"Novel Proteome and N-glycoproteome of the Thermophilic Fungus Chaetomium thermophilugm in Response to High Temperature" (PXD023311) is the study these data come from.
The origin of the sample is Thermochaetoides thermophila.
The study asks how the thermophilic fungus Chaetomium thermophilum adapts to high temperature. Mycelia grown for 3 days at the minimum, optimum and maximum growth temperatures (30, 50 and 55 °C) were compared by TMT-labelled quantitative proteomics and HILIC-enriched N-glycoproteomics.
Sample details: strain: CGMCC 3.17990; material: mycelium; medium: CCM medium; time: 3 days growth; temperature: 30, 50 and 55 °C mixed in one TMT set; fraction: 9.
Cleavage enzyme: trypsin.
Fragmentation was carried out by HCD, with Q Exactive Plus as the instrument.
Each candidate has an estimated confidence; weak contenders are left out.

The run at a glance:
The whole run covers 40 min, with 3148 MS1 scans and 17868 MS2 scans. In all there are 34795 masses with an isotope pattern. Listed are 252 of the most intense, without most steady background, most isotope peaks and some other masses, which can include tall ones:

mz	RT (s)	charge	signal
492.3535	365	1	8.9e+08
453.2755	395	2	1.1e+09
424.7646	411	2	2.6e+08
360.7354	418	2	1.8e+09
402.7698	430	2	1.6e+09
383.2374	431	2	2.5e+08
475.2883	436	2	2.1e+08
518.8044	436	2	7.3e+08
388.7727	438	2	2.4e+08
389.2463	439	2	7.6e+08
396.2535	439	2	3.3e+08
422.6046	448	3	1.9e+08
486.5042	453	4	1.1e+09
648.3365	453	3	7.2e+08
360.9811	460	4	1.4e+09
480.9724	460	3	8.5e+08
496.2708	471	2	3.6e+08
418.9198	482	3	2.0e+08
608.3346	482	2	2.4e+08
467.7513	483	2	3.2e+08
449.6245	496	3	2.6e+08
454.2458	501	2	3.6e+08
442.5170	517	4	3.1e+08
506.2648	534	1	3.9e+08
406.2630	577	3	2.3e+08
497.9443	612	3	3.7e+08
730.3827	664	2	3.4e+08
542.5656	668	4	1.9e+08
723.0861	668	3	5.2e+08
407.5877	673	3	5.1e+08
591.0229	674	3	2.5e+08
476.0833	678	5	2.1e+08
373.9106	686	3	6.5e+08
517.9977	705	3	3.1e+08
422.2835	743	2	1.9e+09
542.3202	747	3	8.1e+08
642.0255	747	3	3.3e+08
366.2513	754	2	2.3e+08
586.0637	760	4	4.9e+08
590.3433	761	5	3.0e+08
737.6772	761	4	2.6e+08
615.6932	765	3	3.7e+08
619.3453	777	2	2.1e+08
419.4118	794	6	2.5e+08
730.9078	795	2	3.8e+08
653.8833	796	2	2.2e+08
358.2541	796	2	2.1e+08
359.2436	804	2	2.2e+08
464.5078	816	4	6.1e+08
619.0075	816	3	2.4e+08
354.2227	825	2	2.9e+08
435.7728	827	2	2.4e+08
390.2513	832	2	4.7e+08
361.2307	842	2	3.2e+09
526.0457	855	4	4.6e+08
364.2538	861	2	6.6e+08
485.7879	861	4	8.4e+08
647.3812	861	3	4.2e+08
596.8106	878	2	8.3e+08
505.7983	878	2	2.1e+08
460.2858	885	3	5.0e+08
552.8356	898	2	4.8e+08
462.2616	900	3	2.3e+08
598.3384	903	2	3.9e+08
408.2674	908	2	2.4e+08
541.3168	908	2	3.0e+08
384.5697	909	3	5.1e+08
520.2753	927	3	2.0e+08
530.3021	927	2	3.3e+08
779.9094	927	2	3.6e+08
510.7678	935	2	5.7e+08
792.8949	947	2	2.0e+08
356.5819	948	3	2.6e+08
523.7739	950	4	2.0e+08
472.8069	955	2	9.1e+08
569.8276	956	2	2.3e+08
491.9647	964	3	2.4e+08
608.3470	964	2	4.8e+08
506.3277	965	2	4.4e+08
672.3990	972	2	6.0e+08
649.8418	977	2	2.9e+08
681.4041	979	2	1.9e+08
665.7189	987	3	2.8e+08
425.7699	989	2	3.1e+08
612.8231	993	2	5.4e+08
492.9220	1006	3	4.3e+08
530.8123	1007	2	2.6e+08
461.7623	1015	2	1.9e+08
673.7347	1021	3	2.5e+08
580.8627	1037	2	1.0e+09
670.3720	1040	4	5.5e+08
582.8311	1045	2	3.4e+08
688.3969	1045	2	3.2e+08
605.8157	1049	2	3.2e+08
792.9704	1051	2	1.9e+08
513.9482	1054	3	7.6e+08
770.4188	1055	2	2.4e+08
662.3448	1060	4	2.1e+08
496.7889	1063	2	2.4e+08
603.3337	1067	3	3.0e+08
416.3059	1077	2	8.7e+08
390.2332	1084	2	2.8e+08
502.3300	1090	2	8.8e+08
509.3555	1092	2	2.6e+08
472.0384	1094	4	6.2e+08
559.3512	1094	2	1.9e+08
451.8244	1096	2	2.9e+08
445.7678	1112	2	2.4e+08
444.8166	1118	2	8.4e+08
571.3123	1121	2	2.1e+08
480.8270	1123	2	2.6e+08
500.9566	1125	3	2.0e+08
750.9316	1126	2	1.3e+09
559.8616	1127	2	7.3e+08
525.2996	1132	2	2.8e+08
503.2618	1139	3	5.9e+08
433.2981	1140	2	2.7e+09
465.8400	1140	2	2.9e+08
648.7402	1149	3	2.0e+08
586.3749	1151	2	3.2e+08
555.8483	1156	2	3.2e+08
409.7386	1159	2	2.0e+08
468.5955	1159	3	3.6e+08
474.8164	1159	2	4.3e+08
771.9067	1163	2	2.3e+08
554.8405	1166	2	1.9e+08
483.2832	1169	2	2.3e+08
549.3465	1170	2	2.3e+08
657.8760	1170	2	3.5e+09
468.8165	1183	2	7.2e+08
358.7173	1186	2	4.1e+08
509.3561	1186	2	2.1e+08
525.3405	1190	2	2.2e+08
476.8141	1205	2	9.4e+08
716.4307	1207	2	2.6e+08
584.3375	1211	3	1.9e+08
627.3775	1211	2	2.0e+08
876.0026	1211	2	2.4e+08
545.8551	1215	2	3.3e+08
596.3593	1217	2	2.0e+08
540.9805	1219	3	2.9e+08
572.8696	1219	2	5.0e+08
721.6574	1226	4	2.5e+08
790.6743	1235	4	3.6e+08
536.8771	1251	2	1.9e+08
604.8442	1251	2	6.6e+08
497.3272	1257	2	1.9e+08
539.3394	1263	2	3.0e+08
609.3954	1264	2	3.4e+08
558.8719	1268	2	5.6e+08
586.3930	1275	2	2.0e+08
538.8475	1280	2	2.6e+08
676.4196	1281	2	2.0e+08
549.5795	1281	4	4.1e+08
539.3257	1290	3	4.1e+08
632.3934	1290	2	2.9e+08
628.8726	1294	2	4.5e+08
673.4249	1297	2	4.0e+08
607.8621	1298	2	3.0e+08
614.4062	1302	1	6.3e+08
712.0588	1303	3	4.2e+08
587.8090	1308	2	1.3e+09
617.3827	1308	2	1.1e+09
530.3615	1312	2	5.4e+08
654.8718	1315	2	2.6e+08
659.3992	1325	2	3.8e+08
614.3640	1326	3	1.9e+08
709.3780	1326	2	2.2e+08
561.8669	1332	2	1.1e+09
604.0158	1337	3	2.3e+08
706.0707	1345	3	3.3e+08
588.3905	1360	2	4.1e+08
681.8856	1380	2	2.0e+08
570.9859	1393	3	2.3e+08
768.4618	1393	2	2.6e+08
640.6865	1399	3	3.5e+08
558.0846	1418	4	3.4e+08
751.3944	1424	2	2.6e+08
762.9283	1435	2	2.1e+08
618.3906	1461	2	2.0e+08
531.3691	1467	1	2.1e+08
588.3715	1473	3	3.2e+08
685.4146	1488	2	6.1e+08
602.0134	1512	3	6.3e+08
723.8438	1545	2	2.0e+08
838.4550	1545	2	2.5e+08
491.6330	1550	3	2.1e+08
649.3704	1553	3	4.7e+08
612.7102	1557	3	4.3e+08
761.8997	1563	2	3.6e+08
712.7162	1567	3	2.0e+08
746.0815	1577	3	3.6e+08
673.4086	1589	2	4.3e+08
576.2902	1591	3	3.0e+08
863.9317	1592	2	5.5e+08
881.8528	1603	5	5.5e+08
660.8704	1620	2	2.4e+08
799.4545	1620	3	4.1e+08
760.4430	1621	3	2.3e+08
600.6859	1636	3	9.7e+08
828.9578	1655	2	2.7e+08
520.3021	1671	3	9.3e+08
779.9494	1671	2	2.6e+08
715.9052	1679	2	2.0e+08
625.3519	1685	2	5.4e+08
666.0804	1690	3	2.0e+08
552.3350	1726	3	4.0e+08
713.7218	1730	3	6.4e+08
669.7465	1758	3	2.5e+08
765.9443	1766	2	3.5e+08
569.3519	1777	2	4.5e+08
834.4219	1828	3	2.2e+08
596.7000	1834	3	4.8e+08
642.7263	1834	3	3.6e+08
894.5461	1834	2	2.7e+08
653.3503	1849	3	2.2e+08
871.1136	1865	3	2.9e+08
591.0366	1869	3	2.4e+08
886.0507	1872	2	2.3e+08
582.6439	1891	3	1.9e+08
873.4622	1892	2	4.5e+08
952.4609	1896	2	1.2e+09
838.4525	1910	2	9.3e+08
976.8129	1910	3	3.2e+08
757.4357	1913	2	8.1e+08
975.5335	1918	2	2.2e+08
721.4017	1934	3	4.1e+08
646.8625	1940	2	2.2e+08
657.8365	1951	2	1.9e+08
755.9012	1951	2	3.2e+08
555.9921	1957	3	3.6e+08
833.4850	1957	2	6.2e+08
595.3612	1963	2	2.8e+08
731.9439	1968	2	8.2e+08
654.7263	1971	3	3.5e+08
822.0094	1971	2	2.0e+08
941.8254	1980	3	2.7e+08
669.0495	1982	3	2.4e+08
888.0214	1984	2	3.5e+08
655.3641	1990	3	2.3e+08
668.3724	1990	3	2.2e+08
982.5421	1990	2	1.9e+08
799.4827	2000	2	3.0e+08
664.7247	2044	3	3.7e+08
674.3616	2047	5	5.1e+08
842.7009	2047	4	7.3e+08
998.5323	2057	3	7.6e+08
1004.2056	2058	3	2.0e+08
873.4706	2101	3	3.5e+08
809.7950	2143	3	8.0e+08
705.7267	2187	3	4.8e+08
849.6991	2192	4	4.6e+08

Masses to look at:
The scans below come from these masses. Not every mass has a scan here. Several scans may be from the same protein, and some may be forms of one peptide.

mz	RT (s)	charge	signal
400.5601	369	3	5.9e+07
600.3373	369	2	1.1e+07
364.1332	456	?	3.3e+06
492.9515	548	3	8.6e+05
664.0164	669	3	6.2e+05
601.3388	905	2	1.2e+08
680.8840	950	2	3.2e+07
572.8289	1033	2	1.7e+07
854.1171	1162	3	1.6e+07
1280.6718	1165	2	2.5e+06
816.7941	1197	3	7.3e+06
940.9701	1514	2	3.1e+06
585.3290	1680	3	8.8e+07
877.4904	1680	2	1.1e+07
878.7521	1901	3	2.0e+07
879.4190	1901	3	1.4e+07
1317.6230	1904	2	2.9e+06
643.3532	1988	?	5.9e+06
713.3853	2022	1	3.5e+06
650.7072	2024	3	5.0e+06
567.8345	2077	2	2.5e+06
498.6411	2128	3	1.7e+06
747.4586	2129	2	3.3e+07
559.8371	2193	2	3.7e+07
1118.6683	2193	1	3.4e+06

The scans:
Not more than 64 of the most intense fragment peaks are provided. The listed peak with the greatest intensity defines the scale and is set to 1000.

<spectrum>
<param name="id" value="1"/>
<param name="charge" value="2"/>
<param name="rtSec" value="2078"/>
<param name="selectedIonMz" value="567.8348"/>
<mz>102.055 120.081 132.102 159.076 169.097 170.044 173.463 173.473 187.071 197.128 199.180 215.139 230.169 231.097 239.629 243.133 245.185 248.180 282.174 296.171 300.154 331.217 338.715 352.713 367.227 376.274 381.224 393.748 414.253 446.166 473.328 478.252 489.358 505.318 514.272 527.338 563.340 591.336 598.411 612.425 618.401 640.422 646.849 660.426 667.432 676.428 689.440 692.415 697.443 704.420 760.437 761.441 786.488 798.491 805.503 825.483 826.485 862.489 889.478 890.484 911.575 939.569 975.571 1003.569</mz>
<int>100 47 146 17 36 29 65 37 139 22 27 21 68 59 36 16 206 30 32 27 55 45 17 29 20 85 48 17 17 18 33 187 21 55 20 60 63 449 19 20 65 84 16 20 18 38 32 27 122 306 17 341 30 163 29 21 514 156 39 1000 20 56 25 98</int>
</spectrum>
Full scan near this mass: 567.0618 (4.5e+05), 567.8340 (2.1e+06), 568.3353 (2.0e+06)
Match: [TMT6plex]-TM[Oxidation]LLGELI [near certain]
Protein: Anaphase-promoting complex subunit 4-like WD40 domain-containing protein (CTHT_0047230, G0S9U7, Chaetomium thermophilum)
Annotated peaks: b(6) (890.484) | b(6)-CH4SO (826.485) | b(3) (591.336) | b(5) (761.441) | b(4) (704.420) | y(2) (245.185) | b(2) (478.252) | a(6) (862.489) | y(1) (132.102) | int. GE (187.071) | b(5)-CH4SO (697.443) | imm E (102.055) | b(7) (1003.569) | b(4)-CH4SO (640.422) | whole tag (230.169) | a(3) (563.340) | b(3)-CH4SO (527.338) | b(7)-CH4SO (939.569) | int. LGE (300.154) | b(1) (331.217) | a(4) (676.428) | a(7) (975.571) | int. EL-CO (215.139) | int. GE-CO (159.076) | b(2)-CH4SO (414.253) | int. EL (243.133)

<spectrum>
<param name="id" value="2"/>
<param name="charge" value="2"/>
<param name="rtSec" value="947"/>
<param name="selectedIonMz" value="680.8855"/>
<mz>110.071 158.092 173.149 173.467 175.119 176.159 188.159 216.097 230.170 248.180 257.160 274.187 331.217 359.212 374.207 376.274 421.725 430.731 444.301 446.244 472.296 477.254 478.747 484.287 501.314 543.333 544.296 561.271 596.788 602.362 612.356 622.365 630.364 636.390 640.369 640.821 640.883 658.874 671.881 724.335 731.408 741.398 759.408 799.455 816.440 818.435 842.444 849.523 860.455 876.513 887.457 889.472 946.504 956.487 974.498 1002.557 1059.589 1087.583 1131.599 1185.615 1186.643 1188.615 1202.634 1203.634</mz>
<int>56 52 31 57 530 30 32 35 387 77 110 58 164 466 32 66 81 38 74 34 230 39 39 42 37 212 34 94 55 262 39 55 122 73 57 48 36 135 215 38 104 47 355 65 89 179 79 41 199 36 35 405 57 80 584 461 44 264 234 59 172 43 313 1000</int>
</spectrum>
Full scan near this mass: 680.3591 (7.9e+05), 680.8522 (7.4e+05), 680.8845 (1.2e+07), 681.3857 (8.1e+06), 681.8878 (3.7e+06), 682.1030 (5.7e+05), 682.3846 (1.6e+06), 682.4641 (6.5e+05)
Match: [TMT6plex]-EIASETNIVR [near certain]
Protein: Iron-sulfur cluster assembly factor IBA57 homolog, mitochondrial (CTHT_0070650, G0SHN3, Chaetomium thermophilum)
Annotated peaks: b(7) (974.498) | y(1) (175.119) | b(1) (359.212) | y(9) (1002.557) | y(8) (889.472) | whole tag (230.170) | b(5) (759.408) | b(8) (1087.583) | y(5) (602.362) | b(2) (472.296) | parent-H2O++ (671.881) | b(3) (543.333) | b(6) (860.455) | y(7) (818.435) | b(9) (1186.643) | a(1) (331.217) | b(4) (630.364) | y(2)-NH3 (257.160) | y(6) (731.408) | b(7)-H2O (956.487) | b(6)-H2O (842.444) | a(2) (444.301) | y(2) (274.187) | a(7) (946.504) | y(1)-NH3 (158.092) | b(5)-H2O (741.398) | a(8) (1059.589) | y(4)-NH3 (484.287) | b(4)-H2O (612.356) | y(4) (501.314) | int. TN (216.097)

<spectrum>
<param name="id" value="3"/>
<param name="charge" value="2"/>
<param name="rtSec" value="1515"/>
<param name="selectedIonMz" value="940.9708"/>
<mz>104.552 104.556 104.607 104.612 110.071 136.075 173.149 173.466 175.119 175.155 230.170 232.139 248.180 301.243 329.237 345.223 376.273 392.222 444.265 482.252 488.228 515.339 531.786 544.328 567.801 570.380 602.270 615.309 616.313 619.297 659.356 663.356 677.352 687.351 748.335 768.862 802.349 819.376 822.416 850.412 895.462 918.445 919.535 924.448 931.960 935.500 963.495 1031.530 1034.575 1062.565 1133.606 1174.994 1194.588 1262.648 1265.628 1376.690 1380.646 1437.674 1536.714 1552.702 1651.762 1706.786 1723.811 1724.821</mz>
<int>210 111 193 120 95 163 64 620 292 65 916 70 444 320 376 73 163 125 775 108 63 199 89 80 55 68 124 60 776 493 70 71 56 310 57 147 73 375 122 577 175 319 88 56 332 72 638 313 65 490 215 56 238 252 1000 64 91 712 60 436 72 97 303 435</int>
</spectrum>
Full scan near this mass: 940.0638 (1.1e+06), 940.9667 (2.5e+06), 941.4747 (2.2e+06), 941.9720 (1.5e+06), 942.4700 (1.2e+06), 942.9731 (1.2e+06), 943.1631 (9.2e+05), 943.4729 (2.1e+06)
Match: [TMT6plex]-VDGDAYLVAENC[Carbamidomethyl]LGR [near certain]
Protein: Isoleucine--tRNA ligase, mitochondrial (CTHT_0073700, G0SHX4, Chaetomium thermophilum)
Annotated peaks: y(11) (1265.628) | whole tag (230.170) | b(4) (616.313) | b(2) (444.265) | y(13) (1437.674) | b(7) (963.495) | b(6) (850.412) | y(5) (619.297) | b(8) (1062.565) | y(14) (1552.702) | b(1) (329.237) | y(7) (819.376) | parent-H2O++ (931.960) | a(1) (301.243) | y(8) (918.445) | y(9) (1031.530) | b(5) (687.351) | y(1) (175.119) | b(10) (1262.648) | y(10) (1194.588) | b(9) (1133.606) | imm Y (136.075) | y(5)-NH3 (602.270) | a(6) (822.416) | y(12) (1380.646) | y(3) (345.223) | y(7)-NH3 (802.349) | a(7) (935.500) | y(2) (232.139) | a(5) (659.356) | a(8) (1034.575) | b(11) (1376.690) | y(4)-NH3 (488.228) | b(12) (1536.714) | y(6) (748.335)

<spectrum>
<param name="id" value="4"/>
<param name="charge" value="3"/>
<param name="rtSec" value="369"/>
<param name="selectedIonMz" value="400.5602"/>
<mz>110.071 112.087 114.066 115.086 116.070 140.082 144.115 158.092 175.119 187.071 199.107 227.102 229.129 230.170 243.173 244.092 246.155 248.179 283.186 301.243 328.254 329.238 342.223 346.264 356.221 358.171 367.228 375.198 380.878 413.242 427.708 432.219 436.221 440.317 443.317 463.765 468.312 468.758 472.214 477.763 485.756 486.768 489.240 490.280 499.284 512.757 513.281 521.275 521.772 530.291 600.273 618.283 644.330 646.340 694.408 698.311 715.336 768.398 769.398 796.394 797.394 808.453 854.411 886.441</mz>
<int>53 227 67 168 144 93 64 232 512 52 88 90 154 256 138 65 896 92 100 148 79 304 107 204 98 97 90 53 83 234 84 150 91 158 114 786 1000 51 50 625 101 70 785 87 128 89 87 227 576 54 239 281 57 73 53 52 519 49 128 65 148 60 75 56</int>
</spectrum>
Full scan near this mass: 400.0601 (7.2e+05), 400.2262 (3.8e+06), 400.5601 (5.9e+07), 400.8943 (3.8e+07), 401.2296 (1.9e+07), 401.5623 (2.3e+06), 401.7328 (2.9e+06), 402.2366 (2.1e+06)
Match: [TMT6plex]-VRPEGGEAR [near certain]
Protein: GST N-terminal domain-containing protein (CTHT_0051910, G0SDI5, Chaetomium thermophilum)
Annotated peaks: b(2)-NH3 (468.312) | y(2) (246.155) | y(5) (489.240) | b(7)++ (477.763) | y(7) (715.336) | y(1) (175.119) | b(1) (329.238) | y(6) (618.283) | whole tag (230.170) | y(6)-H2O (600.273) | b(6)++ (413.242) | y(1)-NH3 (158.092) | imm R-NH3 (112.087) | y(2)-NH3 (229.129) | y(4) (432.219) | a(1) (301.243) | b(2)++ (243.173) | b(3)-NH3++ (283.186) | b(4)++ (356.221) | y(7)++ (358.171) | y(8)++ (436.221) | int. PE (227.102) | int. PE-CO (199.107) | b(8)++ (513.281) | y(8)-NH3++ (427.708) | y(8)-NH3 (854.411) | int. EGG (244.092) | b(6)-NH3 (808.453) | b(4)-NH3 (694.408) | y(3) (375.198) | int. EG (187.071) | y(7)-NH3 (698.311) | b(7)-H2O++ (468.758) | y(5)-NH3 (472.214)

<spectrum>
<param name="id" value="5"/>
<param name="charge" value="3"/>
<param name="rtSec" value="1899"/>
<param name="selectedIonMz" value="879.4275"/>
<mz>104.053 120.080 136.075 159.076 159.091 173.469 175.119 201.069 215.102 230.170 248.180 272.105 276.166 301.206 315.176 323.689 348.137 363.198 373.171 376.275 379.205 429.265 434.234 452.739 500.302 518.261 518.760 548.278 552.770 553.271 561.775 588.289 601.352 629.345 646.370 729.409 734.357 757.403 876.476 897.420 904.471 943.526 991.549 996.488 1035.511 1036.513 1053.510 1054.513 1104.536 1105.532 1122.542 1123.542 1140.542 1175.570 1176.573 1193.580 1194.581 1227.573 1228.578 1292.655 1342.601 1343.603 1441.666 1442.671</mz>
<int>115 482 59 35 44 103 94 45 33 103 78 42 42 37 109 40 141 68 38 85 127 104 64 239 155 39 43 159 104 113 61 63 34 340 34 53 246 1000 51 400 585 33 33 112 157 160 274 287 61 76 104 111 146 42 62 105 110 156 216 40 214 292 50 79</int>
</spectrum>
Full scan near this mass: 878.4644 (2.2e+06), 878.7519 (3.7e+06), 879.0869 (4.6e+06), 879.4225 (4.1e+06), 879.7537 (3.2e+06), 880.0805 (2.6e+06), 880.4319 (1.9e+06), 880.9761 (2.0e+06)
Match: [TMT6plex]-AQAEQFMSAVDSSGVYWNASTR at M+2 [very likely]
Protein: glutamate-5-semialdehyde dehydrogenase (CTHT_0051500, G0SDE5, Chaetomium thermophilum)
Annotated peaks: b(5) (757.403) | b(6) (904.471) | imm F (120.080) | y(7) (897.420) | b(4) (629.345) | y(12) isotope (1343.603) | y(9) isotope (1054.513) | y(9) (1053.510) | y(6) (734.357) | y(11) isotope (1228.578) | y(12) (1342.601) | b(7) isotope (1036.513) | y(5) (548.278) | b(7) (1035.511) | y(11) (1227.573) | b(3) (500.302) | y(10) (1140.542) | imm M (104.053) | y(8) (996.488) | b(8) isotope (1123.542) | b(9) isotope (1194.581) | b(9) (1193.580) | b(2) (429.265) | b(8) (1122.542) | whole tag (230.170) | y(1) (175.119) | y(13) isotope (1442.671) | b(8)-H2O isotope (1105.532) | y(3) (363.198) | y(4) (434.234) | b(9)-H2O isotope (1176.573) | y(10)-H2O++ (561.775) | b(8)-H2O (1104.536) | imm Y (136.075) | a(5) (729.409) | a(6) (876.476) | y(13) (1441.666) | imm W (159.091) | y(2) (276.166) | b(9)-H2O (1175.570) | b(10) (1292.655) | int. SAVD (373.171) | b(1) (301.206) | int. SA (159.076) | a(4) (601.352) | int. VD (215.102)

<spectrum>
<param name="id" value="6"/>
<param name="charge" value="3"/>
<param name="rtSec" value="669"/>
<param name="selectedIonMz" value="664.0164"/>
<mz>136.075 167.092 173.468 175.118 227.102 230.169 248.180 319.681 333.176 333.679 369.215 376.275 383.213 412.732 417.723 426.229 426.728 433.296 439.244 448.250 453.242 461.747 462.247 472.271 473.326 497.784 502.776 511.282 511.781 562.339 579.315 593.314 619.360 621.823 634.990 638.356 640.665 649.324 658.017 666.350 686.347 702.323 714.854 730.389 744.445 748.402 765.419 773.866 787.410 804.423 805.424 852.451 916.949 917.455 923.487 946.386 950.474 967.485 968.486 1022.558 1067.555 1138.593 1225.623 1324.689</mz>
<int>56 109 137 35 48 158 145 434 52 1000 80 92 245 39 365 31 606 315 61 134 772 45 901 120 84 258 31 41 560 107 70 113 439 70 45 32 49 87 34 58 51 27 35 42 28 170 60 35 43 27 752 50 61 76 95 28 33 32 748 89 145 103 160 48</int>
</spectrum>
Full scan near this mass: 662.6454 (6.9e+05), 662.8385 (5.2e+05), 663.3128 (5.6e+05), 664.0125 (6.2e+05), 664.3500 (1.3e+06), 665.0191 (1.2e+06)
Match: [TMT6plex]-GQGH[Carbamidomethyl]VSAVYGEGEGK[TMT6plex] [likely]
Protein: glutamate-5-semialdehyde dehydrogenase (CTHT_0051500, G0SDE5, Chaetomium thermophilum), if the peptide is right
Annotated peaks: b(4)++ (333.679) | b(7)++ (462.247) | b(7)-H2O++ (453.242) | y(6) (805.424) | y(7) (968.486) | b(6)++ (426.728) | b(8)++ (511.781) | y(4) (619.360) | b(6)-H2O++ (417.723) | y(2) (433.296) | b(5)++ (383.213) | y(5) (748.402) | y(10) (1225.623) | whole tag (230.169) | y(8) (1067.555) | b(3) (472.271) | b(9)++ (593.314) | y(3) (562.339) | y(9) (1138.593) | b(7) (923.487) | y(1) (376.275) | b(8) (1022.558) | b(4)-NH3 (649.324) | b(10)++ (621.823) | b(5) (765.419) | b(4) (666.350) | imm Y (136.075) | b(11)++ (686.347) | b(6) (852.451) | y(11) (1324.689) | y(6)-H2O (787.410) | y(5)-H2O (730.389) | b(12)++ (714.854) | parent-H2O+++ (658.017) | y(7)-H2O (950.474) | a(4) (638.356) | b(8)-H2O++ (502.776)

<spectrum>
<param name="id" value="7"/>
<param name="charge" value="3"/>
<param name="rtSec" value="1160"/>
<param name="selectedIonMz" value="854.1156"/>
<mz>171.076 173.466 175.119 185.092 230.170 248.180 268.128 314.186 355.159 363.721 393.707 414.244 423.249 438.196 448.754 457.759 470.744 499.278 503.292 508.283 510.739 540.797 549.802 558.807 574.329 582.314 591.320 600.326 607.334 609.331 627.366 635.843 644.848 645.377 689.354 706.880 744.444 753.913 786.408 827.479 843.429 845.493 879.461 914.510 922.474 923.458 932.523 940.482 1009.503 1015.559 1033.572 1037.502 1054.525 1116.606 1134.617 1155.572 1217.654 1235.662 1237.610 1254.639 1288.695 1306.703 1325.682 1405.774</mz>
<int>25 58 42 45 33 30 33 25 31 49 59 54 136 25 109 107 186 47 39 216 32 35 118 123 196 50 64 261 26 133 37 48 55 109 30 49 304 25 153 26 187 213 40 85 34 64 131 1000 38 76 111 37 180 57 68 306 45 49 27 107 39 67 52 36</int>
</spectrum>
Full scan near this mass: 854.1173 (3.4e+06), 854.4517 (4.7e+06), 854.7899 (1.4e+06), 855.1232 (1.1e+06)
Match: [TMT6plex]-INTSVTSTTTAVTNPGPDASQLR [near certain]
Protein: GST N-terminal domain-containing protein (CTHT_0051910, G0SDI5, Chaetomium thermophilum)
Annotated peaks: y(9) (940.482) | y(11) (1155.572) | b(5) (744.444) | b(6) (845.493) | y(5) (574.329) | y(8) (843.429) | y(9)++ (470.744) | y(10) (1054.525) | y(7) (786.408) | b(7) (932.523) | b(8) (1033.572) | b(4) (645.377) | y(12) (1254.639) | b(7)-H2O (914.510) | b(8)-H2O (1015.559) | b(9) (1134.617) | b(11) (1306.703) | y(9)-NH3 (923.458) | y(7)++ (393.707) | b(9)-H2O (1116.606) | y(13) (1325.682) | b(10) (1235.662) | b(10)-H2O (1217.654) | y(1) (175.119) | b(11)-H2O (1288.695) | y(4) (503.292) | b(4)-H2O (627.366) | y(10)-NH3 (1037.502) | b(12) (1405.774) | y(9)-H2O (922.474) | whole tag (230.170) | y(6) (689.354) | y(12)-NH3 (1237.610) | b(6)-H2O (827.479) | int. PGPDA (438.196)

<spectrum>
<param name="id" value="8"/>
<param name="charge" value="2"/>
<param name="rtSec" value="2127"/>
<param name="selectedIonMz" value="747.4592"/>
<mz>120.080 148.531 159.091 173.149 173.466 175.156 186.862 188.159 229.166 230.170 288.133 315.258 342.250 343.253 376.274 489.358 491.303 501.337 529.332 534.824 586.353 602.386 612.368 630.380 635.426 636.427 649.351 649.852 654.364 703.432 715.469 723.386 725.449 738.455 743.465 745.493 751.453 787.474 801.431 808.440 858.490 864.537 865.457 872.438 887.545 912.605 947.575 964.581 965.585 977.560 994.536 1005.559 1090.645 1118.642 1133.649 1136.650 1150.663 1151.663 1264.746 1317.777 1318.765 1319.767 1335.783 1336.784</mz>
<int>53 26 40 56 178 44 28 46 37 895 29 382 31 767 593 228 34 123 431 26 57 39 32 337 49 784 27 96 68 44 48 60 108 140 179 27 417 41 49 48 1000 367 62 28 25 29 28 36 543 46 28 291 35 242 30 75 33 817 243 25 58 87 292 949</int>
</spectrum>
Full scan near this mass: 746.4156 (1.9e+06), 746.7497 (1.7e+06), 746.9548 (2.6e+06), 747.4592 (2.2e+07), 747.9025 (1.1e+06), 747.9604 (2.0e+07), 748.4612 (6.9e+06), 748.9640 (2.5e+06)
Match: [TMT6plex]-LWTLDFLK[TMT6plex] [near certain]
Protein: JmjC domain-containing protein (CTHT_0065950, G0SGD7, Chaetomium thermophilum)
Annotated peaks: b(5) (858.490) | whole tag (230.170) | y(7) (1151.663) | y(3) (636.427) | b(1) (343.253) | y(1) (376.274) | y(6) (965.585) | b(2) (529.332) | y(4) (751.453) | a(1) (315.258) | y(5) (864.537) | b(3) (630.380) | b(6) (1005.559) | b(7) (1118.642) | y(2) (489.358) | b(4) (743.465) | parent-H2O++ (738.455) | a(2) (501.337) | b(4)-H2O (725.449) | imm F (120.080) | a(4) (715.469) | a(6) (977.560) | imm W (159.091) | a(3) (602.386) | a(7) (1090.645) | b(3)-H2O (612.368) | y(7)-H2O (1133.649) | int. WT (288.133) | y(6)-H2O (947.575)

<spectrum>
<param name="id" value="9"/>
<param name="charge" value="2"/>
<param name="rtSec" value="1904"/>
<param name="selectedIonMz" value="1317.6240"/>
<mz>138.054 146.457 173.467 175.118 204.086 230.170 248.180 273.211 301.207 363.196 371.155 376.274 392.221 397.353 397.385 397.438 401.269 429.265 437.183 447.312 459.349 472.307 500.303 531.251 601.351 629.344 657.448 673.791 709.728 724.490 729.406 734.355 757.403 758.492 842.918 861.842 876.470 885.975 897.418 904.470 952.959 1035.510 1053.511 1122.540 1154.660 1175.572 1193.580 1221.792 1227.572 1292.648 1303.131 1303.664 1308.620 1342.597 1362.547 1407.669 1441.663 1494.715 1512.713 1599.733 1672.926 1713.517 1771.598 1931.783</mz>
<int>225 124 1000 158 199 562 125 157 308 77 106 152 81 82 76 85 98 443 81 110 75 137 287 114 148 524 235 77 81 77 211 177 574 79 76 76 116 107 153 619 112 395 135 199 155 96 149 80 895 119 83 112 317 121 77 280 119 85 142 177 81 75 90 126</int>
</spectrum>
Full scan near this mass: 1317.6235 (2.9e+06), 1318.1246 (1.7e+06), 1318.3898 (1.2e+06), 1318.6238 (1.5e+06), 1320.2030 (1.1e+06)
Match: [TMT6plex]-AQAEQFMSAVDSSGVYWNASTR [near certain]
Protein: glutamate-5-semialdehyde dehydrogenase (CTHT_0051500, G0SDE5, Chaetomium thermophilum)
Annotated peaks: y(11) (1227.572) | b(6) (904.470) | b(5) (757.403) | whole tag (230.170) | b(4) (629.344) | b(2) (429.265) | b(7) (1035.510) | parent-H2O++ (1308.620) | b(1) (301.207) | b(3) (500.303) | b(11) (1407.669) | a(5) (729.406) | b(8) (1122.540) | y(6) (734.355) | y(15) (1599.733) | y(1) (175.118) | a(1) (273.211) | y(7) (897.418) | b(9) (1193.580) | a(4) (601.351) | y(14) (1512.713) | a(3) (472.307) | y(9) (1053.511) | y(12) (1342.597) | y(13) (1441.663) | b(10) (1292.648) | a(6) (876.470) | y(5)-NH3 (531.251) | a(2) (401.269) | b(9)-H2O (1175.572) | b(12) (1494.715) | int. FMSA (437.183) | y(3) (363.196)

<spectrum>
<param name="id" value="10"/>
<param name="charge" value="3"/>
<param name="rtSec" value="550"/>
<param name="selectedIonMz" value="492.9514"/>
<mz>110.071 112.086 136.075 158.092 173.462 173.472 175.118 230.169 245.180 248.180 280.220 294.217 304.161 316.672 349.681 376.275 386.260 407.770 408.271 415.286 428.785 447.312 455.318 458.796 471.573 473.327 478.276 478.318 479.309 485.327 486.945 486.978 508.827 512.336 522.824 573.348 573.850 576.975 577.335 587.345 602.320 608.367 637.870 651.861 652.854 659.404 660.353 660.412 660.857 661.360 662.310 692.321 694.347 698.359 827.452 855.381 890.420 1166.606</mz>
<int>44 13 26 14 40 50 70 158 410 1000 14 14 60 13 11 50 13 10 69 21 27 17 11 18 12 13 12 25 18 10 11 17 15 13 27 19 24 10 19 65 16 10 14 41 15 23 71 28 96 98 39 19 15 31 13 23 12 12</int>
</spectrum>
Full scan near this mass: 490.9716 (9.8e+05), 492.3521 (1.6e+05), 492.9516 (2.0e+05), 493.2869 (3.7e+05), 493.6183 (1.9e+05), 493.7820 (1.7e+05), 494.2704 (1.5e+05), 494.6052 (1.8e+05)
Match: [TMT6plex]-K[TMT6plex]LDTQEER [very likely]
Protein: Uridine nucleosidase-like protein (CTHT_0053140, G0SDV6, Chaetomium thermophilum)
Annotated peaks: whole tag (230.169) | y(1) (175.118) | b(3)++ (408.271) | b(6)++ (587.345) | y(2) (304.161) | b(7)++ (651.861) | y(5) (662.310) | b(5)++ (522.824) | b(4)++ (458.796) | b(1)++ (294.217) | y(1)-NH3 (158.092) | imm R-NH3 (112.086) | y(7) (890.420) | parent-H2O+++ (486.945)

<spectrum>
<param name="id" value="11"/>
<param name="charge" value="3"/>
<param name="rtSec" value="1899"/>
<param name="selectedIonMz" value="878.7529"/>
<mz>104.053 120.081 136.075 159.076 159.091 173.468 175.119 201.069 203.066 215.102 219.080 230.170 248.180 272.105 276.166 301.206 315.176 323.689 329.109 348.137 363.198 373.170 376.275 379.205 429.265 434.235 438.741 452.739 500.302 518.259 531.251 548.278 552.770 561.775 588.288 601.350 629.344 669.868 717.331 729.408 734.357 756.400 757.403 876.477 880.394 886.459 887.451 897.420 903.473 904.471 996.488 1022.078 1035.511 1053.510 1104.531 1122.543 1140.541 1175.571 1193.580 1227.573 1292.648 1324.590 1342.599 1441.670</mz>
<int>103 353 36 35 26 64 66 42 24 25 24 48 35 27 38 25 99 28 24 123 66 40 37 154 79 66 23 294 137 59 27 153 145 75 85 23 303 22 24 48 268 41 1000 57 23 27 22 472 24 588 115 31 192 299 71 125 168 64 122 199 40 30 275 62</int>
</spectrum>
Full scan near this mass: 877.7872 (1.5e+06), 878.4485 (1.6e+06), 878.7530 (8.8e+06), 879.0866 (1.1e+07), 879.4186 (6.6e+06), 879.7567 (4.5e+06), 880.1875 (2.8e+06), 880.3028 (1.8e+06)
The same neutral mass as scan 9, in a different charge state and at about the same time. The peaks in common include scan 9's y(1), y(3), y(6), y(7), y(9), y(11), y(12) and y(13).
Match: [TMT6plex]-AQAEQFMSAVDSSGVYWNASTR [near certain]
Protein: glutamate-5-semialdehyde dehydrogenase (CTHT_0051500, G0SDE5, Chaetomium thermophilum)
Annotated peaks: b(5) (757.403) | b(6) (904.471) | y(7) (897.420) | imm F (120.081) | b(4) (629.344) | y(9) (1053.510) | y(12) (1342.599) | y(6) (734.357) | y(11) (1227.573) | b(7) (1035.511) | y(10) (1140.541) | y(5) (548.278) | b(3) (500.302) | b(8) (1122.543) | b(9) (1193.580) | y(8) (996.488) | imm M (104.053) | b(2) (429.265) | y(10)-H2O++ (561.775) | b(8)-H2O (1104.531) | y(3) (363.198) | y(1) (175.119) | y(4) (434.235) | b(9)-H2O (1175.571) | y(13) (1441.670) | y(9)-H2O++ (518.259) | a(6) (876.477) | whole tag (230.170) | a(5) (729.408) | int. MS-H2O (201.069) | b(10) (1292.648) | int. SAVD (373.170) | y(2) (276.166) | imm Y (136.075) | int. SA (159.076) | y(12)-H2O (1324.590) | b(6)-H2O (886.459) | y(5)-NH3 (531.251) | imm W (159.091) | b(1) (301.206) | int. VD (215.102) | int. DS (203.066) | y(6)-NH3 (717.331) | int. MS (219.080) | y(7)-NH3 (880.394) | a(4) (601.350) | b(6)-NH3 (887.451)

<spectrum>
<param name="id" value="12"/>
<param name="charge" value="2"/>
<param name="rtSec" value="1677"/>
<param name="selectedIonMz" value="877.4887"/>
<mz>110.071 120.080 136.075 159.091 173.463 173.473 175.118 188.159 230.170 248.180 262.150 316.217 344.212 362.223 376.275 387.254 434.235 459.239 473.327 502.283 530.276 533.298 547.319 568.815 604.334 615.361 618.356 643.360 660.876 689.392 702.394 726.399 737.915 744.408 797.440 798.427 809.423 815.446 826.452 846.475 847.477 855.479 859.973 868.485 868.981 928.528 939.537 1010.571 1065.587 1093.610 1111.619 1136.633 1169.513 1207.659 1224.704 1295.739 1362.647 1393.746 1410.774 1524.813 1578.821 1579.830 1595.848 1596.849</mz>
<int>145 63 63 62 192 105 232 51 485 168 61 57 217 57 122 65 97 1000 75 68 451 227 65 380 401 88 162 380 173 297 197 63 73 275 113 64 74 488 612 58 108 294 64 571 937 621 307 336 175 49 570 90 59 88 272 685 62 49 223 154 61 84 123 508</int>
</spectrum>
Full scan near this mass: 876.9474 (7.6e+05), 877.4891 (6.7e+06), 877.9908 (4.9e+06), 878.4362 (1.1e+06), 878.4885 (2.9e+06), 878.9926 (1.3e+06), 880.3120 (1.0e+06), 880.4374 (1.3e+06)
Match: [TMT6plex]-NDALTAIHAALTASR [near certain]
Protein: glutamate-5-semialdehyde dehydrogenase (CTHT_0051500, G0SDE5, Chaetomium thermophilum)
Annotated peaks: b(2) (459.239) | parent-NH3++ (868.981) | y(13) (1295.739) | b(7) (928.528) | y(8) (826.452) | parent-H2O++ (868.485) | y(11) (1111.619) | b(6) (815.446) | whole tag (230.170) | b(3) (530.276) | b(10)++ (604.334) | b(9)++ (568.815) | b(4) (643.360) | y(10) (1010.571) | y(9) (939.537) | y(7) (689.392) | b(5) (744.408) | y(12) (1224.704) | y(1) (175.118) | b(8)++ (533.298) | y(14) (1410.774) | b(1) (344.212) | b(12)-H2O++ (702.394) | b(8) (1065.587) | b(11)++ (660.876) | y(6) (618.356) | imm H (110.071) | b(6)-H2O (797.440) | y(4) (434.235) | b(9) (1136.633) | a(4) (615.361) | b(10) (1207.659) | y(8)-NH3 (809.423) | b(13)-H2O++ (737.915) | a(3) (502.283) | y(5) (547.319) | b(5)-H2O (726.399) | y(2) (262.150) | a(1) (316.217) | y(11)-H2O (1093.610) | y(14)-NH3 (1393.746)

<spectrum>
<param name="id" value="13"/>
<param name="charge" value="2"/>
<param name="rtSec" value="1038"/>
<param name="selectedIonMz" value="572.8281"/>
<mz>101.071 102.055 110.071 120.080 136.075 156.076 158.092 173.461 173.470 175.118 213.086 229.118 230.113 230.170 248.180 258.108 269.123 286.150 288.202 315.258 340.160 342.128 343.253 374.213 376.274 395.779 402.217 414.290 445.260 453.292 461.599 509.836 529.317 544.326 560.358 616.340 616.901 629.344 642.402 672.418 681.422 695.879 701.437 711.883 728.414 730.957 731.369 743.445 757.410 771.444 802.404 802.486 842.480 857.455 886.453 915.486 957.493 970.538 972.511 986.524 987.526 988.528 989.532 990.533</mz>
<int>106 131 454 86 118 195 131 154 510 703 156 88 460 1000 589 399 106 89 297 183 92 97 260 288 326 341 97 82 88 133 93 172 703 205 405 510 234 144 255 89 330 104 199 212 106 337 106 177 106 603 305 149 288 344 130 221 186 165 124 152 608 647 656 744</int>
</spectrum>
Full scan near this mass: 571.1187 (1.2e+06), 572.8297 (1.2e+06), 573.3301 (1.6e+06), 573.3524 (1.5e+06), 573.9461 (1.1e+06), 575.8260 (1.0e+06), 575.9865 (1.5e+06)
Match: [TMT6plex]-LADIEAQR [near certain]
Protein: ABC transporter domain-containing protein (CTHT_0041040, G0SA53, Chaetomium thermophilum)
Annotated peaks: whole tag (230.170) | b(3) (529.317) | y(1) (175.118) | b(5) (771.444) | y(5) (616.340) | y(7) (802.404) | y(3) (374.213) | b(6) (842.480) | b(1) (343.253) | b(4) (642.402) | a(1) (315.258) | a(5) (743.445) | b(7) (970.538) | imm E (102.055) | y(1)-NH3 (158.092) | y(6) (731.369) | imm Q (101.071) | y(2)-NH3 (286.150) | b(2) (414.290)

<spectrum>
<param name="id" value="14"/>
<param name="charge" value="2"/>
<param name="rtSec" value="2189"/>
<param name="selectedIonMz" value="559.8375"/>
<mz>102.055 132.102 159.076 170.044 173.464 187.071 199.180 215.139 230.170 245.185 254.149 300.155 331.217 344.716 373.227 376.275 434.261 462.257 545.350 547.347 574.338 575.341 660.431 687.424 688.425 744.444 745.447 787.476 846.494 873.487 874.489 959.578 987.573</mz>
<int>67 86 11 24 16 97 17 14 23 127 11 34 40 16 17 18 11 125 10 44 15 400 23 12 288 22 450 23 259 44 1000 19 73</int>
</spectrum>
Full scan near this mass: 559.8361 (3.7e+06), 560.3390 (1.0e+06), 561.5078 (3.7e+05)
Against scan 1, this peptide measures about 15.99 Da lighter. Shared peaks include scan 1's b(1), y(1) and y(2). Shifted by that mass: that scan's b(2) to 462.257, b(3) to 575.341, b(4) to 688.425, b(5) to 745.447, b(6) to 874.489.
Match: [TMT6plex]-TMLLGELI [near certain]
Protein: Anaphase-promoting complex subunit 4-like WD40 domain-containing protein (CTHT_0047230, G0S9U7, Chaetomium thermophilum)
Annotated peaks: b(6) (874.489) | b(5) (745.447) | b(3) (575.341) | b(4) (688.425) | a(6) (846.494) | y(2) (245.185) | b(2) (462.257) | int. GE (187.071) | y(1) (132.102) | b(7) (987.573) | imm E (102.055) | a(3) (547.347) | b(1) (331.217) | int. LGE (300.155) | a(4) (660.431) | whole tag (230.170) | a(7) (959.578) | a(2) (434.261) | int. GE-CO (159.076)

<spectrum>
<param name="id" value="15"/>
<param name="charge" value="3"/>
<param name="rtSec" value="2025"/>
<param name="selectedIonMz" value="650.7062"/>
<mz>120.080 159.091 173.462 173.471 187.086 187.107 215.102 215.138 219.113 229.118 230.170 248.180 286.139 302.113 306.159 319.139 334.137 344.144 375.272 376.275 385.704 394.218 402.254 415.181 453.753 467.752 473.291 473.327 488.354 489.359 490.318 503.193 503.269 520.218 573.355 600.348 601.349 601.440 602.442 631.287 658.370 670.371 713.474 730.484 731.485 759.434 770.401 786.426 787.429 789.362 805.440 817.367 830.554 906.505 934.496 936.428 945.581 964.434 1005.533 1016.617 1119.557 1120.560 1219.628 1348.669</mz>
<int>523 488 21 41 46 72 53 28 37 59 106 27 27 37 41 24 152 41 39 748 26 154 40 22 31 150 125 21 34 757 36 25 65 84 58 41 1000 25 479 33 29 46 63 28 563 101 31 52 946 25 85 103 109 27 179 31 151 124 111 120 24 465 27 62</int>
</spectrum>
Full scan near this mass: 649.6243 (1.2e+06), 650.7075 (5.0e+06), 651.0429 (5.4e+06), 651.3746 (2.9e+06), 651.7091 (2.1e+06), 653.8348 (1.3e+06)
Match: [TMT6plex]-ATAQWFADVELIK[TMT6plex] [near certain]
Protein: Isoleucine--tRNA ligase, mitochondrial (CTHT_0073700, G0SHX4, Chaetomium thermophilum)
Annotated peaks: b(4) (601.349) | b(5) (787.429) | y(2) (489.359) | y(1) (376.275) | y(4) (731.485) | imm F (120.080) | imm W (159.091) | y(3) (602.442) | b(8) (1120.560) | b(6) (934.496) | int. FAD (334.137) | y(6) (945.581) | b(3) (473.291) | y(7) (1016.617) | b(7) (1005.533) | y(5) (830.554) | whole tag (230.170) | a(5) (759.434) | int. WFAD (520.218) | int. DV-CO (187.107) | y(4)-H2O (713.474) | b(10) (1348.669) | int. VE (229.118) | a(4) (573.355) | int. DV (215.102) | int. DVE (344.144) | b(2) (402.254) | int. FA (219.113) | b(5)-NH3 (770.401) | a(6) (906.505) | b(9) (1219.628) | int. ADV (286.139) | int. ADVE (415.181)

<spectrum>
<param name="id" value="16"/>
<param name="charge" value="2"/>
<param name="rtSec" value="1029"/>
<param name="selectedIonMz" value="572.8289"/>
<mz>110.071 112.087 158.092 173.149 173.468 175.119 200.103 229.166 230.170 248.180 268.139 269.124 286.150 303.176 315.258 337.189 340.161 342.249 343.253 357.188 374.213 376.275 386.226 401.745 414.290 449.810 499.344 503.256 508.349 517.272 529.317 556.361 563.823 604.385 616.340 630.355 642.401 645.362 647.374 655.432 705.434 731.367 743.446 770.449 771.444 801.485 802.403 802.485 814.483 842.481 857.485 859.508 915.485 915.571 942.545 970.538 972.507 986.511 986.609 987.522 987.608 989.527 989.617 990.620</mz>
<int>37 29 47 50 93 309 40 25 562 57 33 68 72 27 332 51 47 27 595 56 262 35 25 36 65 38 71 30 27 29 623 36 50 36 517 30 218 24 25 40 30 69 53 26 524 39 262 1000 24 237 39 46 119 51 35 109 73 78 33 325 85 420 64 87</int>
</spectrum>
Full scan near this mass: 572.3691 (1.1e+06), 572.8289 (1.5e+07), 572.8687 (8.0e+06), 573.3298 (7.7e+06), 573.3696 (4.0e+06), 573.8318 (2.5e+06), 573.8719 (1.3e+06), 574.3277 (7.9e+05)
Same precursor as scan 13 and at about the same time. The peaks in common include that scan's b(5), b(6), b(7), y(1), y(3), y(5), y(6) and y(7).
Match: [TMT6plex]-LADIEAQR [near certain]
Protein: ABC transporter domain-containing protein (CTHT_0041040, G0SA53, Chaetomium thermophilum)
Annotated peaks: b(3) (529.317) | b(1) (343.253) | whole tag (230.170) | b(5) (771.444) | y(5) (616.340) | a(1) (315.258) | y(1) (175.119) | y(3) (374.213) | y(7) (802.403) | b(6) (842.481) | b(4) (642.401) | b(7) (970.538) | y(2)-NH3 (286.150) | y(6) (731.367) | b(2) (414.290) | y(3)-NH3 (357.188) | a(5) (743.446) | parent-H2O++ (563.823) | y(1)-NH3 (158.092) | int. AQ (200.103) | a(7) (942.545) | y(4) (503.256) | imm R-NH3 (112.087) | y(2) (303.176) | a(6) (814.483)

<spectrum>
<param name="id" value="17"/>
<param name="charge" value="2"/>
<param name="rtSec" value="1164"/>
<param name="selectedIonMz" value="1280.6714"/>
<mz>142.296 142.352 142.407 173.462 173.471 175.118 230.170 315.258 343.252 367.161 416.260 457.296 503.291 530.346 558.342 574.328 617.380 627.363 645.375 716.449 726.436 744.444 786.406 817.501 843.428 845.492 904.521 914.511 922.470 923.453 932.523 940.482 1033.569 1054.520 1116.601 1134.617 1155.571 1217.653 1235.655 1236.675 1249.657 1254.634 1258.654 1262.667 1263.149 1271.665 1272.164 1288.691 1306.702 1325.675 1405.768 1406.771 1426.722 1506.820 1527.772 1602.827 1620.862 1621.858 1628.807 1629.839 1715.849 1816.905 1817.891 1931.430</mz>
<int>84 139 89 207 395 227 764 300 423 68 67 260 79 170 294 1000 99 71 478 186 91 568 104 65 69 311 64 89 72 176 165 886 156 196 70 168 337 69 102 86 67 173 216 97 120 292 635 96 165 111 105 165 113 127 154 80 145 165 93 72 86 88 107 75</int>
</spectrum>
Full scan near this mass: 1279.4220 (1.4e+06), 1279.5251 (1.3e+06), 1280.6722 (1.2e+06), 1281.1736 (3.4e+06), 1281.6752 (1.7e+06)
Same neutral mass as scan 7, in a different charge state and at about the same time. Recurring here: that scan's y(5), y(7), y(8), y(9), y(10), y(11), y(12) and y(13).
Match: [TMT6plex]-INTSVTSTTTAVTNPGPDASQLR [near certain]
Protein: GST N-terminal domain-containing protein (CTHT_0051910, G0SDI5, Chaetomium thermophilum)
Annotated peaks: y(5) (574.328) | y(9) (940.482) | whole tag (230.170) | parent-NH3++ (1272.164) | b(5) (744.444) | b(4) (645.375) | b(1) (343.252) | y(11) (1155.571) | b(6) (845.492) | a(1) (315.258) | b(3) (558.342) | parent-H2O++ (1271.665) | b(2) (457.296) | y(1) (175.118) | y(10) (1054.520) | a(5) (716.449) | y(9)-NH3 (923.453) | y(12) (1254.634) | a(3) (530.346) | b(9) (1134.617) | b(14) isotope (1621.858) | b(7) (932.523) | b(11) (1306.702) | b(12) isotope (1406.771) | b(8) (1033.569) | y(15) (1527.772) | b(14) (1620.862) | b(13) (1506.820) | y(14) (1426.722) | y(13) (1325.675) | b(12) (1405.768) | y(7) (786.406) | b(10) (1235.655) | a(4) (617.380) | b(11)-H2O (1288.691) | y(16) (1628.807) | b(5)-H2O (726.436) | b(7)-H2O (914.511) | y(18) (1816.905) | y(17) (1715.849) | y(4) (503.291) | y(9)-H2O (922.470) | b(4)-H2O (627.363) | b(9)-H2O (1116.601) | y(8) (843.428) | b(10)-H2O (1217.653) | int. PGPD (367.161) | y(3) (416.260) | a(7) (904.521)

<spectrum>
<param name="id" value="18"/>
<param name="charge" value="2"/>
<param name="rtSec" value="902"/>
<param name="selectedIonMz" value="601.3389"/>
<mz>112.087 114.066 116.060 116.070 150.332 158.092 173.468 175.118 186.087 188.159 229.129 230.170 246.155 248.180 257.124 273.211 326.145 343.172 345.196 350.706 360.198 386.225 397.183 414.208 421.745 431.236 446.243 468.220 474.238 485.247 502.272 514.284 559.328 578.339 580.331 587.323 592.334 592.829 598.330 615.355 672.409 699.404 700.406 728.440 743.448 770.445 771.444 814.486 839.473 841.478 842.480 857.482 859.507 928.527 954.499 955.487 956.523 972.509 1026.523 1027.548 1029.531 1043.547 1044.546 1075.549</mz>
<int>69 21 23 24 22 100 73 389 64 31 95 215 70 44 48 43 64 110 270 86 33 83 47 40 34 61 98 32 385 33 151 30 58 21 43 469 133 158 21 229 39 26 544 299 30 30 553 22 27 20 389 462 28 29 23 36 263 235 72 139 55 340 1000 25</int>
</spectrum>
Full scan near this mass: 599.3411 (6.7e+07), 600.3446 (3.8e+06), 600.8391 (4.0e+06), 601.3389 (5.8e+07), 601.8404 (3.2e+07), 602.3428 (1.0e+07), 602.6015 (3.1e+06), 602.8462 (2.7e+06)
Match: [TMT6plex]-DEILAANAR [near certain]
Protein: glutamate-5-semialdehyde dehydrogenase (CTHT_0051500, G0SDE5, Chaetomium thermophilum)
Annotated peaks: b(5) (771.444) | b(4) (700.406) | b(3) (587.323) | y(8) (857.482) | y(1) (175.118) | b(6) (842.480) | b(2) (474.238) | y(7) (728.440) | b(1) (345.196) | b(7) (956.523) | y(6) (615.355) | whole tag (230.170) | parent-NH3++ (592.829) | y(5) (502.272) | parent-H2O++ (592.334) | y(3)-NH3 (343.172) | y(1)-NH3 (158.092) | a(2) (446.243) | y(2)-NH3 (229.129) | y(2) (246.155) | imm R-NH3 (112.087) | int. AN (186.087) | y(4) (431.236) | a(3) (559.328) | int. AAN (257.124) | y(4)-NH3 (414.208) | a(4) (672.409) | y(3) (360.198) | y(5)-NH3 (485.247) | a(5) (743.448) | a(7) (928.527) | y(8)-H2O (839.473) | a(6) (814.486) | y(6)-NH3 (598.330)

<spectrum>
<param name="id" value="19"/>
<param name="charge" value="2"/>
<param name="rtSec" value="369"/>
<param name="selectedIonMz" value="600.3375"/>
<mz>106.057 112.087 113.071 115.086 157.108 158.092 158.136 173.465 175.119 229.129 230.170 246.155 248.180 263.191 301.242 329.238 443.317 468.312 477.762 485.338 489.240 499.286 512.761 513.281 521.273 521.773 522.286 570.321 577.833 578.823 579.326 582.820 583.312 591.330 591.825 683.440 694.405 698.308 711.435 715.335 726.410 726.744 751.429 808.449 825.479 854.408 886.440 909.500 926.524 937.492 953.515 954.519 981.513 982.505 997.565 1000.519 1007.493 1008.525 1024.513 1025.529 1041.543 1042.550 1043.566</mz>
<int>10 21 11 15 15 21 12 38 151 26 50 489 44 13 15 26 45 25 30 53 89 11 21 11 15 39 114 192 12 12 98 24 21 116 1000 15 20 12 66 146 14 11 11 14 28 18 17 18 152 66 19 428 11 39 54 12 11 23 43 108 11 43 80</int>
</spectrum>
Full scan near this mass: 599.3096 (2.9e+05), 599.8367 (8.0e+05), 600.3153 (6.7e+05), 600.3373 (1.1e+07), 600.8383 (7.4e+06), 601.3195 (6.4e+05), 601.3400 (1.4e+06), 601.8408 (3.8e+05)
Same neutral mass as scan 4, in a different charge state and at about the same time. The peaks in common include scan 4's b(1), b(7)++, b(8)++, y(1), y(2), y(5) and y(7).
Match: [TMT6plex]-VRPEGGEAR [near certain]
Protein: GST N-terminal domain-containing protein (CTHT_0051910, G0SDI5, Chaetomium thermophilum)
Annotated peaks: parent-NH3++ (591.825) | y(2) (246.155) | b(7) (954.519) | a(7) (926.524) | y(1) (175.119) | y(7) (715.335) | parent-H2O++ (591.330) | y(5) (489.240) | b(7)-NH3 (937.492) | b(4) (711.435) | b(2) (485.338) | whole tag (230.170) | b(7)++ (477.762) | b(6) (825.479) | b(1) (329.238) | y(2)-NH3 (229.129) | b(2)-NH3 (468.312) | b(8)-NH3 (1008.525) | y(1)-NH3 (158.092) | imm R-NH3 (112.087) | b(4)-NH3 (694.405) | y(8)-NH3 (854.408) | y(1)-H2O (157.108) | a(1) (301.242) | a(4) (683.440) | b(6)-NH3 (808.449) | y(7)-NH3 (698.308) | b(5)-NH3 (751.429) | b(8)++ (513.281)

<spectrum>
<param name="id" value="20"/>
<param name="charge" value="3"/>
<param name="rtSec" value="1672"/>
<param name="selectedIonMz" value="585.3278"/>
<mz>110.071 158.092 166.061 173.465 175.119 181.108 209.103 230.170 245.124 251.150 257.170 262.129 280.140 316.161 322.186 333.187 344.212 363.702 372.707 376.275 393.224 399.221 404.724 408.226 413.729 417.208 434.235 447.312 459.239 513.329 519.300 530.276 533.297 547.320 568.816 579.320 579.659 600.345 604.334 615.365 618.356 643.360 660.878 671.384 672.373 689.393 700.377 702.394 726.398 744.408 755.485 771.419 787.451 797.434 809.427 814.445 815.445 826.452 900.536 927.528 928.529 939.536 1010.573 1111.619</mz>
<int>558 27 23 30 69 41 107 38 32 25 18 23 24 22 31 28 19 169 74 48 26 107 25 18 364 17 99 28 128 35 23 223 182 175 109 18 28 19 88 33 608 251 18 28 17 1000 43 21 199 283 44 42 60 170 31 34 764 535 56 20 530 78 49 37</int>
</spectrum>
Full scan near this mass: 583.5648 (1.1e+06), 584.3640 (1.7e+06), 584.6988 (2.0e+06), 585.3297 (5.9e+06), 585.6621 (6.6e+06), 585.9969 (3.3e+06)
The same neutral mass as scan 12, at another charge and at about the same time. Shared peaks include scan 12's y(4), y(5), y(6), y(7), y(8), y(9), y(10) and y(11).
Match: [TMT6plex]-NDALTAIHAALTASR [near certain]
Protein: glutamate-5-semialdehyde dehydrogenase (CTHT_0051500, G0SDE5, Chaetomium thermophilum)
Annotated peaks: y(7) (689.393) | b(6) (815.445) | y(6) (618.356) | imm H (110.071) | y(8) (826.452) | b(7) (928.529) | y(8)++ (413.729) | b(5) (744.408) | b(4) (643.360) | b(3) (530.276) | b(5)-H2O (726.398) | b(8)++ (533.297) | y(5) (547.320) | b(6)-H2O (797.434) | b(2) (459.239) | b(9)++ (568.816) | int. HA (209.103) | y(4) (434.235) | b(10)++ (604.334) | y(9) (939.536) | y(1) (175.119) | a(6) (787.451) | a(7) (900.536) | y(10) (1010.573) | int. HA-CO (181.108) | whole tag (230.170) | y(11) (1111.619) | a(4) (615.365) | y(2)-NH3 (245.124) | y(8)-NH3 (809.427) | int. AIH (322.186) | parent-NH3+++ (579.659) | y(7)-H2O (671.384) | y(3) (333.187) | y(1)-NH3 (158.092) | int. AIHA (393.224) | int. IH (251.150) | y(8)-H2O++ (404.724) | int. HAA (280.140) | y(3)-NH3 (316.161) | b(12)-H2O++ (702.394) | b(1) (344.212) | y(6)-H2O (600.345) | parent-H2O+++ (579.320) | b(11)++ (660.878) | y(4)-NH3 (417.208)

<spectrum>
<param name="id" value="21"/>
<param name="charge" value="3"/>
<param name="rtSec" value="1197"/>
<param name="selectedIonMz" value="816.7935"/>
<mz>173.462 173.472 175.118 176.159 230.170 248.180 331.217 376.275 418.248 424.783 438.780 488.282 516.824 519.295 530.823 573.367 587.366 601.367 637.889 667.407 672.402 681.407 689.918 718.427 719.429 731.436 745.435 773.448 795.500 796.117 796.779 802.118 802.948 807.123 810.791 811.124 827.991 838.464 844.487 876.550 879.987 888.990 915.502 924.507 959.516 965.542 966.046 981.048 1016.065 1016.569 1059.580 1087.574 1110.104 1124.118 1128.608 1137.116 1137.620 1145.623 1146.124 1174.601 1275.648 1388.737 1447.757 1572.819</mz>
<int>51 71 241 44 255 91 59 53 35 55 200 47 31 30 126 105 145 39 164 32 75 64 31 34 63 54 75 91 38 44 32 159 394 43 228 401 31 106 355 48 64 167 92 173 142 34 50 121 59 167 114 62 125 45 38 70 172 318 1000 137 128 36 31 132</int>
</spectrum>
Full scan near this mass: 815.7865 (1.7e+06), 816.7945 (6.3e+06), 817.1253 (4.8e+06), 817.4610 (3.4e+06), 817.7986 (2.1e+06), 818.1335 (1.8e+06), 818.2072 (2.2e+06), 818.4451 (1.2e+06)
Match: [TMT6plex]-TSTK[TMT6plex]PSLTSQDATALALER [near certain]
Protein: GST N-terminal domain-containing protein (CTHT_0051910, G0SDI5, Chaetomium thermophilum)
Annotated peaks: parent-NH3+++ (811.124) | b(11)++ (802.948) | y(8) (844.487) | whole tag (230.170) | y(1) (175.118) | parent-H2O+++ (810.791) | b(4)++ (438.780) | b(14)++ (924.507) | b(18)++ (1137.620) | b(16)++ (1016.569) | b(13)++ (888.990) | b(8)++ (637.889) | b(7)++ (587.366) | y(9) (959.516) | y(11) (1174.601) | y(15) (1572.819) | y(12) (1275.648) | b(6)++ (530.823) | b(15)++ (981.048) | y(18)++ (1059.580) | b(12)++ (838.464) | b(14)-H2O++ (915.502) | y(7) (773.448) | b(10)++ (745.435) | y(6) (672.402) | b(13)-H2O++ (879.987) | b(9)++ (681.407) | y(10) (1087.574) | b(1) (331.217) | y(17)++ (1016.065) | y(16)++ isotope (966.046) | b(4) (876.550) | y(4) (488.282) | y(5) (601.367) | y(13) (1388.737) | b(2) (418.248) | y(16)++ (965.542) | b(3) (519.295)

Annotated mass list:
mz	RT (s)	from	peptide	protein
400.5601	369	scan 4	[TMT6plex]-VRPEGGEAR	GST N-terminal domain-containing protein (G0SDI5)
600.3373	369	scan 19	[TMT6plex]-VRPEGGEAR	GST N-terminal domain-containing protein (G0SDI5)
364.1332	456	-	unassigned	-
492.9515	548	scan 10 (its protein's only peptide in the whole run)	[TMT6plex]-K[TMT6plex]LDTQEER	Uridine nucleosidase-like protein (G0SDV6) (rests on one peptide)
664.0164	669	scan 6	[TMT6plex]-GQGH[Carbamidomethyl]VSAVYGEGEGK[TMT6plex] (uncertain)	glutamate-5-semialdehyde dehydrogenase (G0SDE5), if the peptide is right
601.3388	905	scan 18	[TMT6plex]-DEILAANAR	glutamate-5-semialdehyde dehydrogenase (G0SDE5)
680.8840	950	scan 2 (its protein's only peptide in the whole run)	[TMT6plex]-EIASETNIVR	Iron-sulfur cluster assembly factor IBA57 homolog, mitochondrial (G0SHN3) (rests on one peptide)
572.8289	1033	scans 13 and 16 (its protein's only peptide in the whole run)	[TMT6plex]-LADIEAQR	ABC transporter domain-containing protein (G0SA53) (rests on one peptide)
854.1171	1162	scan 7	[TMT6plex]-INTSVTSTTTAVTNPGPDASQLR	GST N-terminal domain-containing protein (G0SDI5)
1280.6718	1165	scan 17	[TMT6plex]-INTSVTSTTTAVTNPGPDASQLR	GST N-terminal domain-containing protein (G0SDI5)
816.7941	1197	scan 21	[TMT6plex]-TSTK[TMT6plex]PSLTSQDATALALER	GST N-terminal domain-containing protein (G0SDI5)
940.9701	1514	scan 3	[TMT6plex]-VDGDAYLVAENC[Carbamidomethyl]LGR	Isoleucine--tRNA ligase, mitochondrial (G0SHX4)
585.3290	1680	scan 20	[TMT6plex]-NDALTAIHAALTASR	glutamate-5-semialdehyde dehydrogenase (G0SDE5)
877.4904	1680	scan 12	[TMT6plex]-NDALTAIHAALTASR	glutamate-5-semialdehyde dehydrogenase (G0SDE5)
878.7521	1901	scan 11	[TMT6plex]-AQAEQFMSAVDSSGVYWNASTR	glutamate-5-semialdehyde dehydrogenase (G0SDE5)
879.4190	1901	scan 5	[TMT6plex]-AQAEQFMSAVDSSGVYWNASTR at M+2	glutamate-5-semialdehyde dehydrogenase (G0SDE5)
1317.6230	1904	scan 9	[TMT6plex]-AQAEQFMSAVDSSGVYWNASTR	glutamate-5-semialdehyde dehydrogenase (G0SDE5)
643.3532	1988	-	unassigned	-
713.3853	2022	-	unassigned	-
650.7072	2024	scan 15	[TMT6plex]-ATAQWFADVELIK[TMT6plex]	Isoleucine--tRNA ligase, mitochondrial (G0SHX4)
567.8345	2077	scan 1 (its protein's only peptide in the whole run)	[TMT6plex]-TM[Oxidation]LLGELI	Anaphase-promoting complex subunit 4-like WD40 domain-containing protein (G0S9U7) (rests on one peptide)
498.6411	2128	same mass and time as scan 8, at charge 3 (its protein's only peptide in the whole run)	[TMT6plex]-LWTLDFLK[TMT6plex]	JmjC domain-containing protein (G0SGD7) (rests on one peptide)
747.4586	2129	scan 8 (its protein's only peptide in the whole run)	[TMT6plex]-LWTLDFLK[TMT6plex]	JmjC domain-containing protein (G0SGD7) (rests on one peptide)
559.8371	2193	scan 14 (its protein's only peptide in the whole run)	[TMT6plex]-TMLLGELI	Anaphase-promoting complex subunit 4-like WD40 domain-containing protein (G0S9U7) (rests on one peptide)
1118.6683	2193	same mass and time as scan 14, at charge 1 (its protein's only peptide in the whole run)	[TMT6plex]-TMLLGELI	Anaphase-promoting complex subunit 4-like WD40 domain-containing protein (G0S9U7) (rests on one peptide)

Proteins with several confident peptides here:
- Scans 3 and 15: 2 peptides of Isoleucine--tRNA ligase, mitochondrial (CTHT_0073700, G0SHX4, Chaetomium thermophilum). These scans cover residues 664-678 and 829-841 of its 1375 residues.
- Scans 4, 7, 17, 19 and 21: 3 peptides of GST N-terminal domain-containing protein (CTHT_0051910, G0SDI5, Chaetomium thermophilum). These scans cover residues 124-142, 186-208 and 388-396 of its 397 residues.
- Scans 5, 9, 11, 12, 18 and 20: 3 peptides of glutamate-5-semialdehyde dehydrogenase (CTHT_0051500, G0SDE5, Chaetomium thermophilum). These scans cover residues 31-54 and 361-382 of its 447 residues. Scan 6 may belong here too.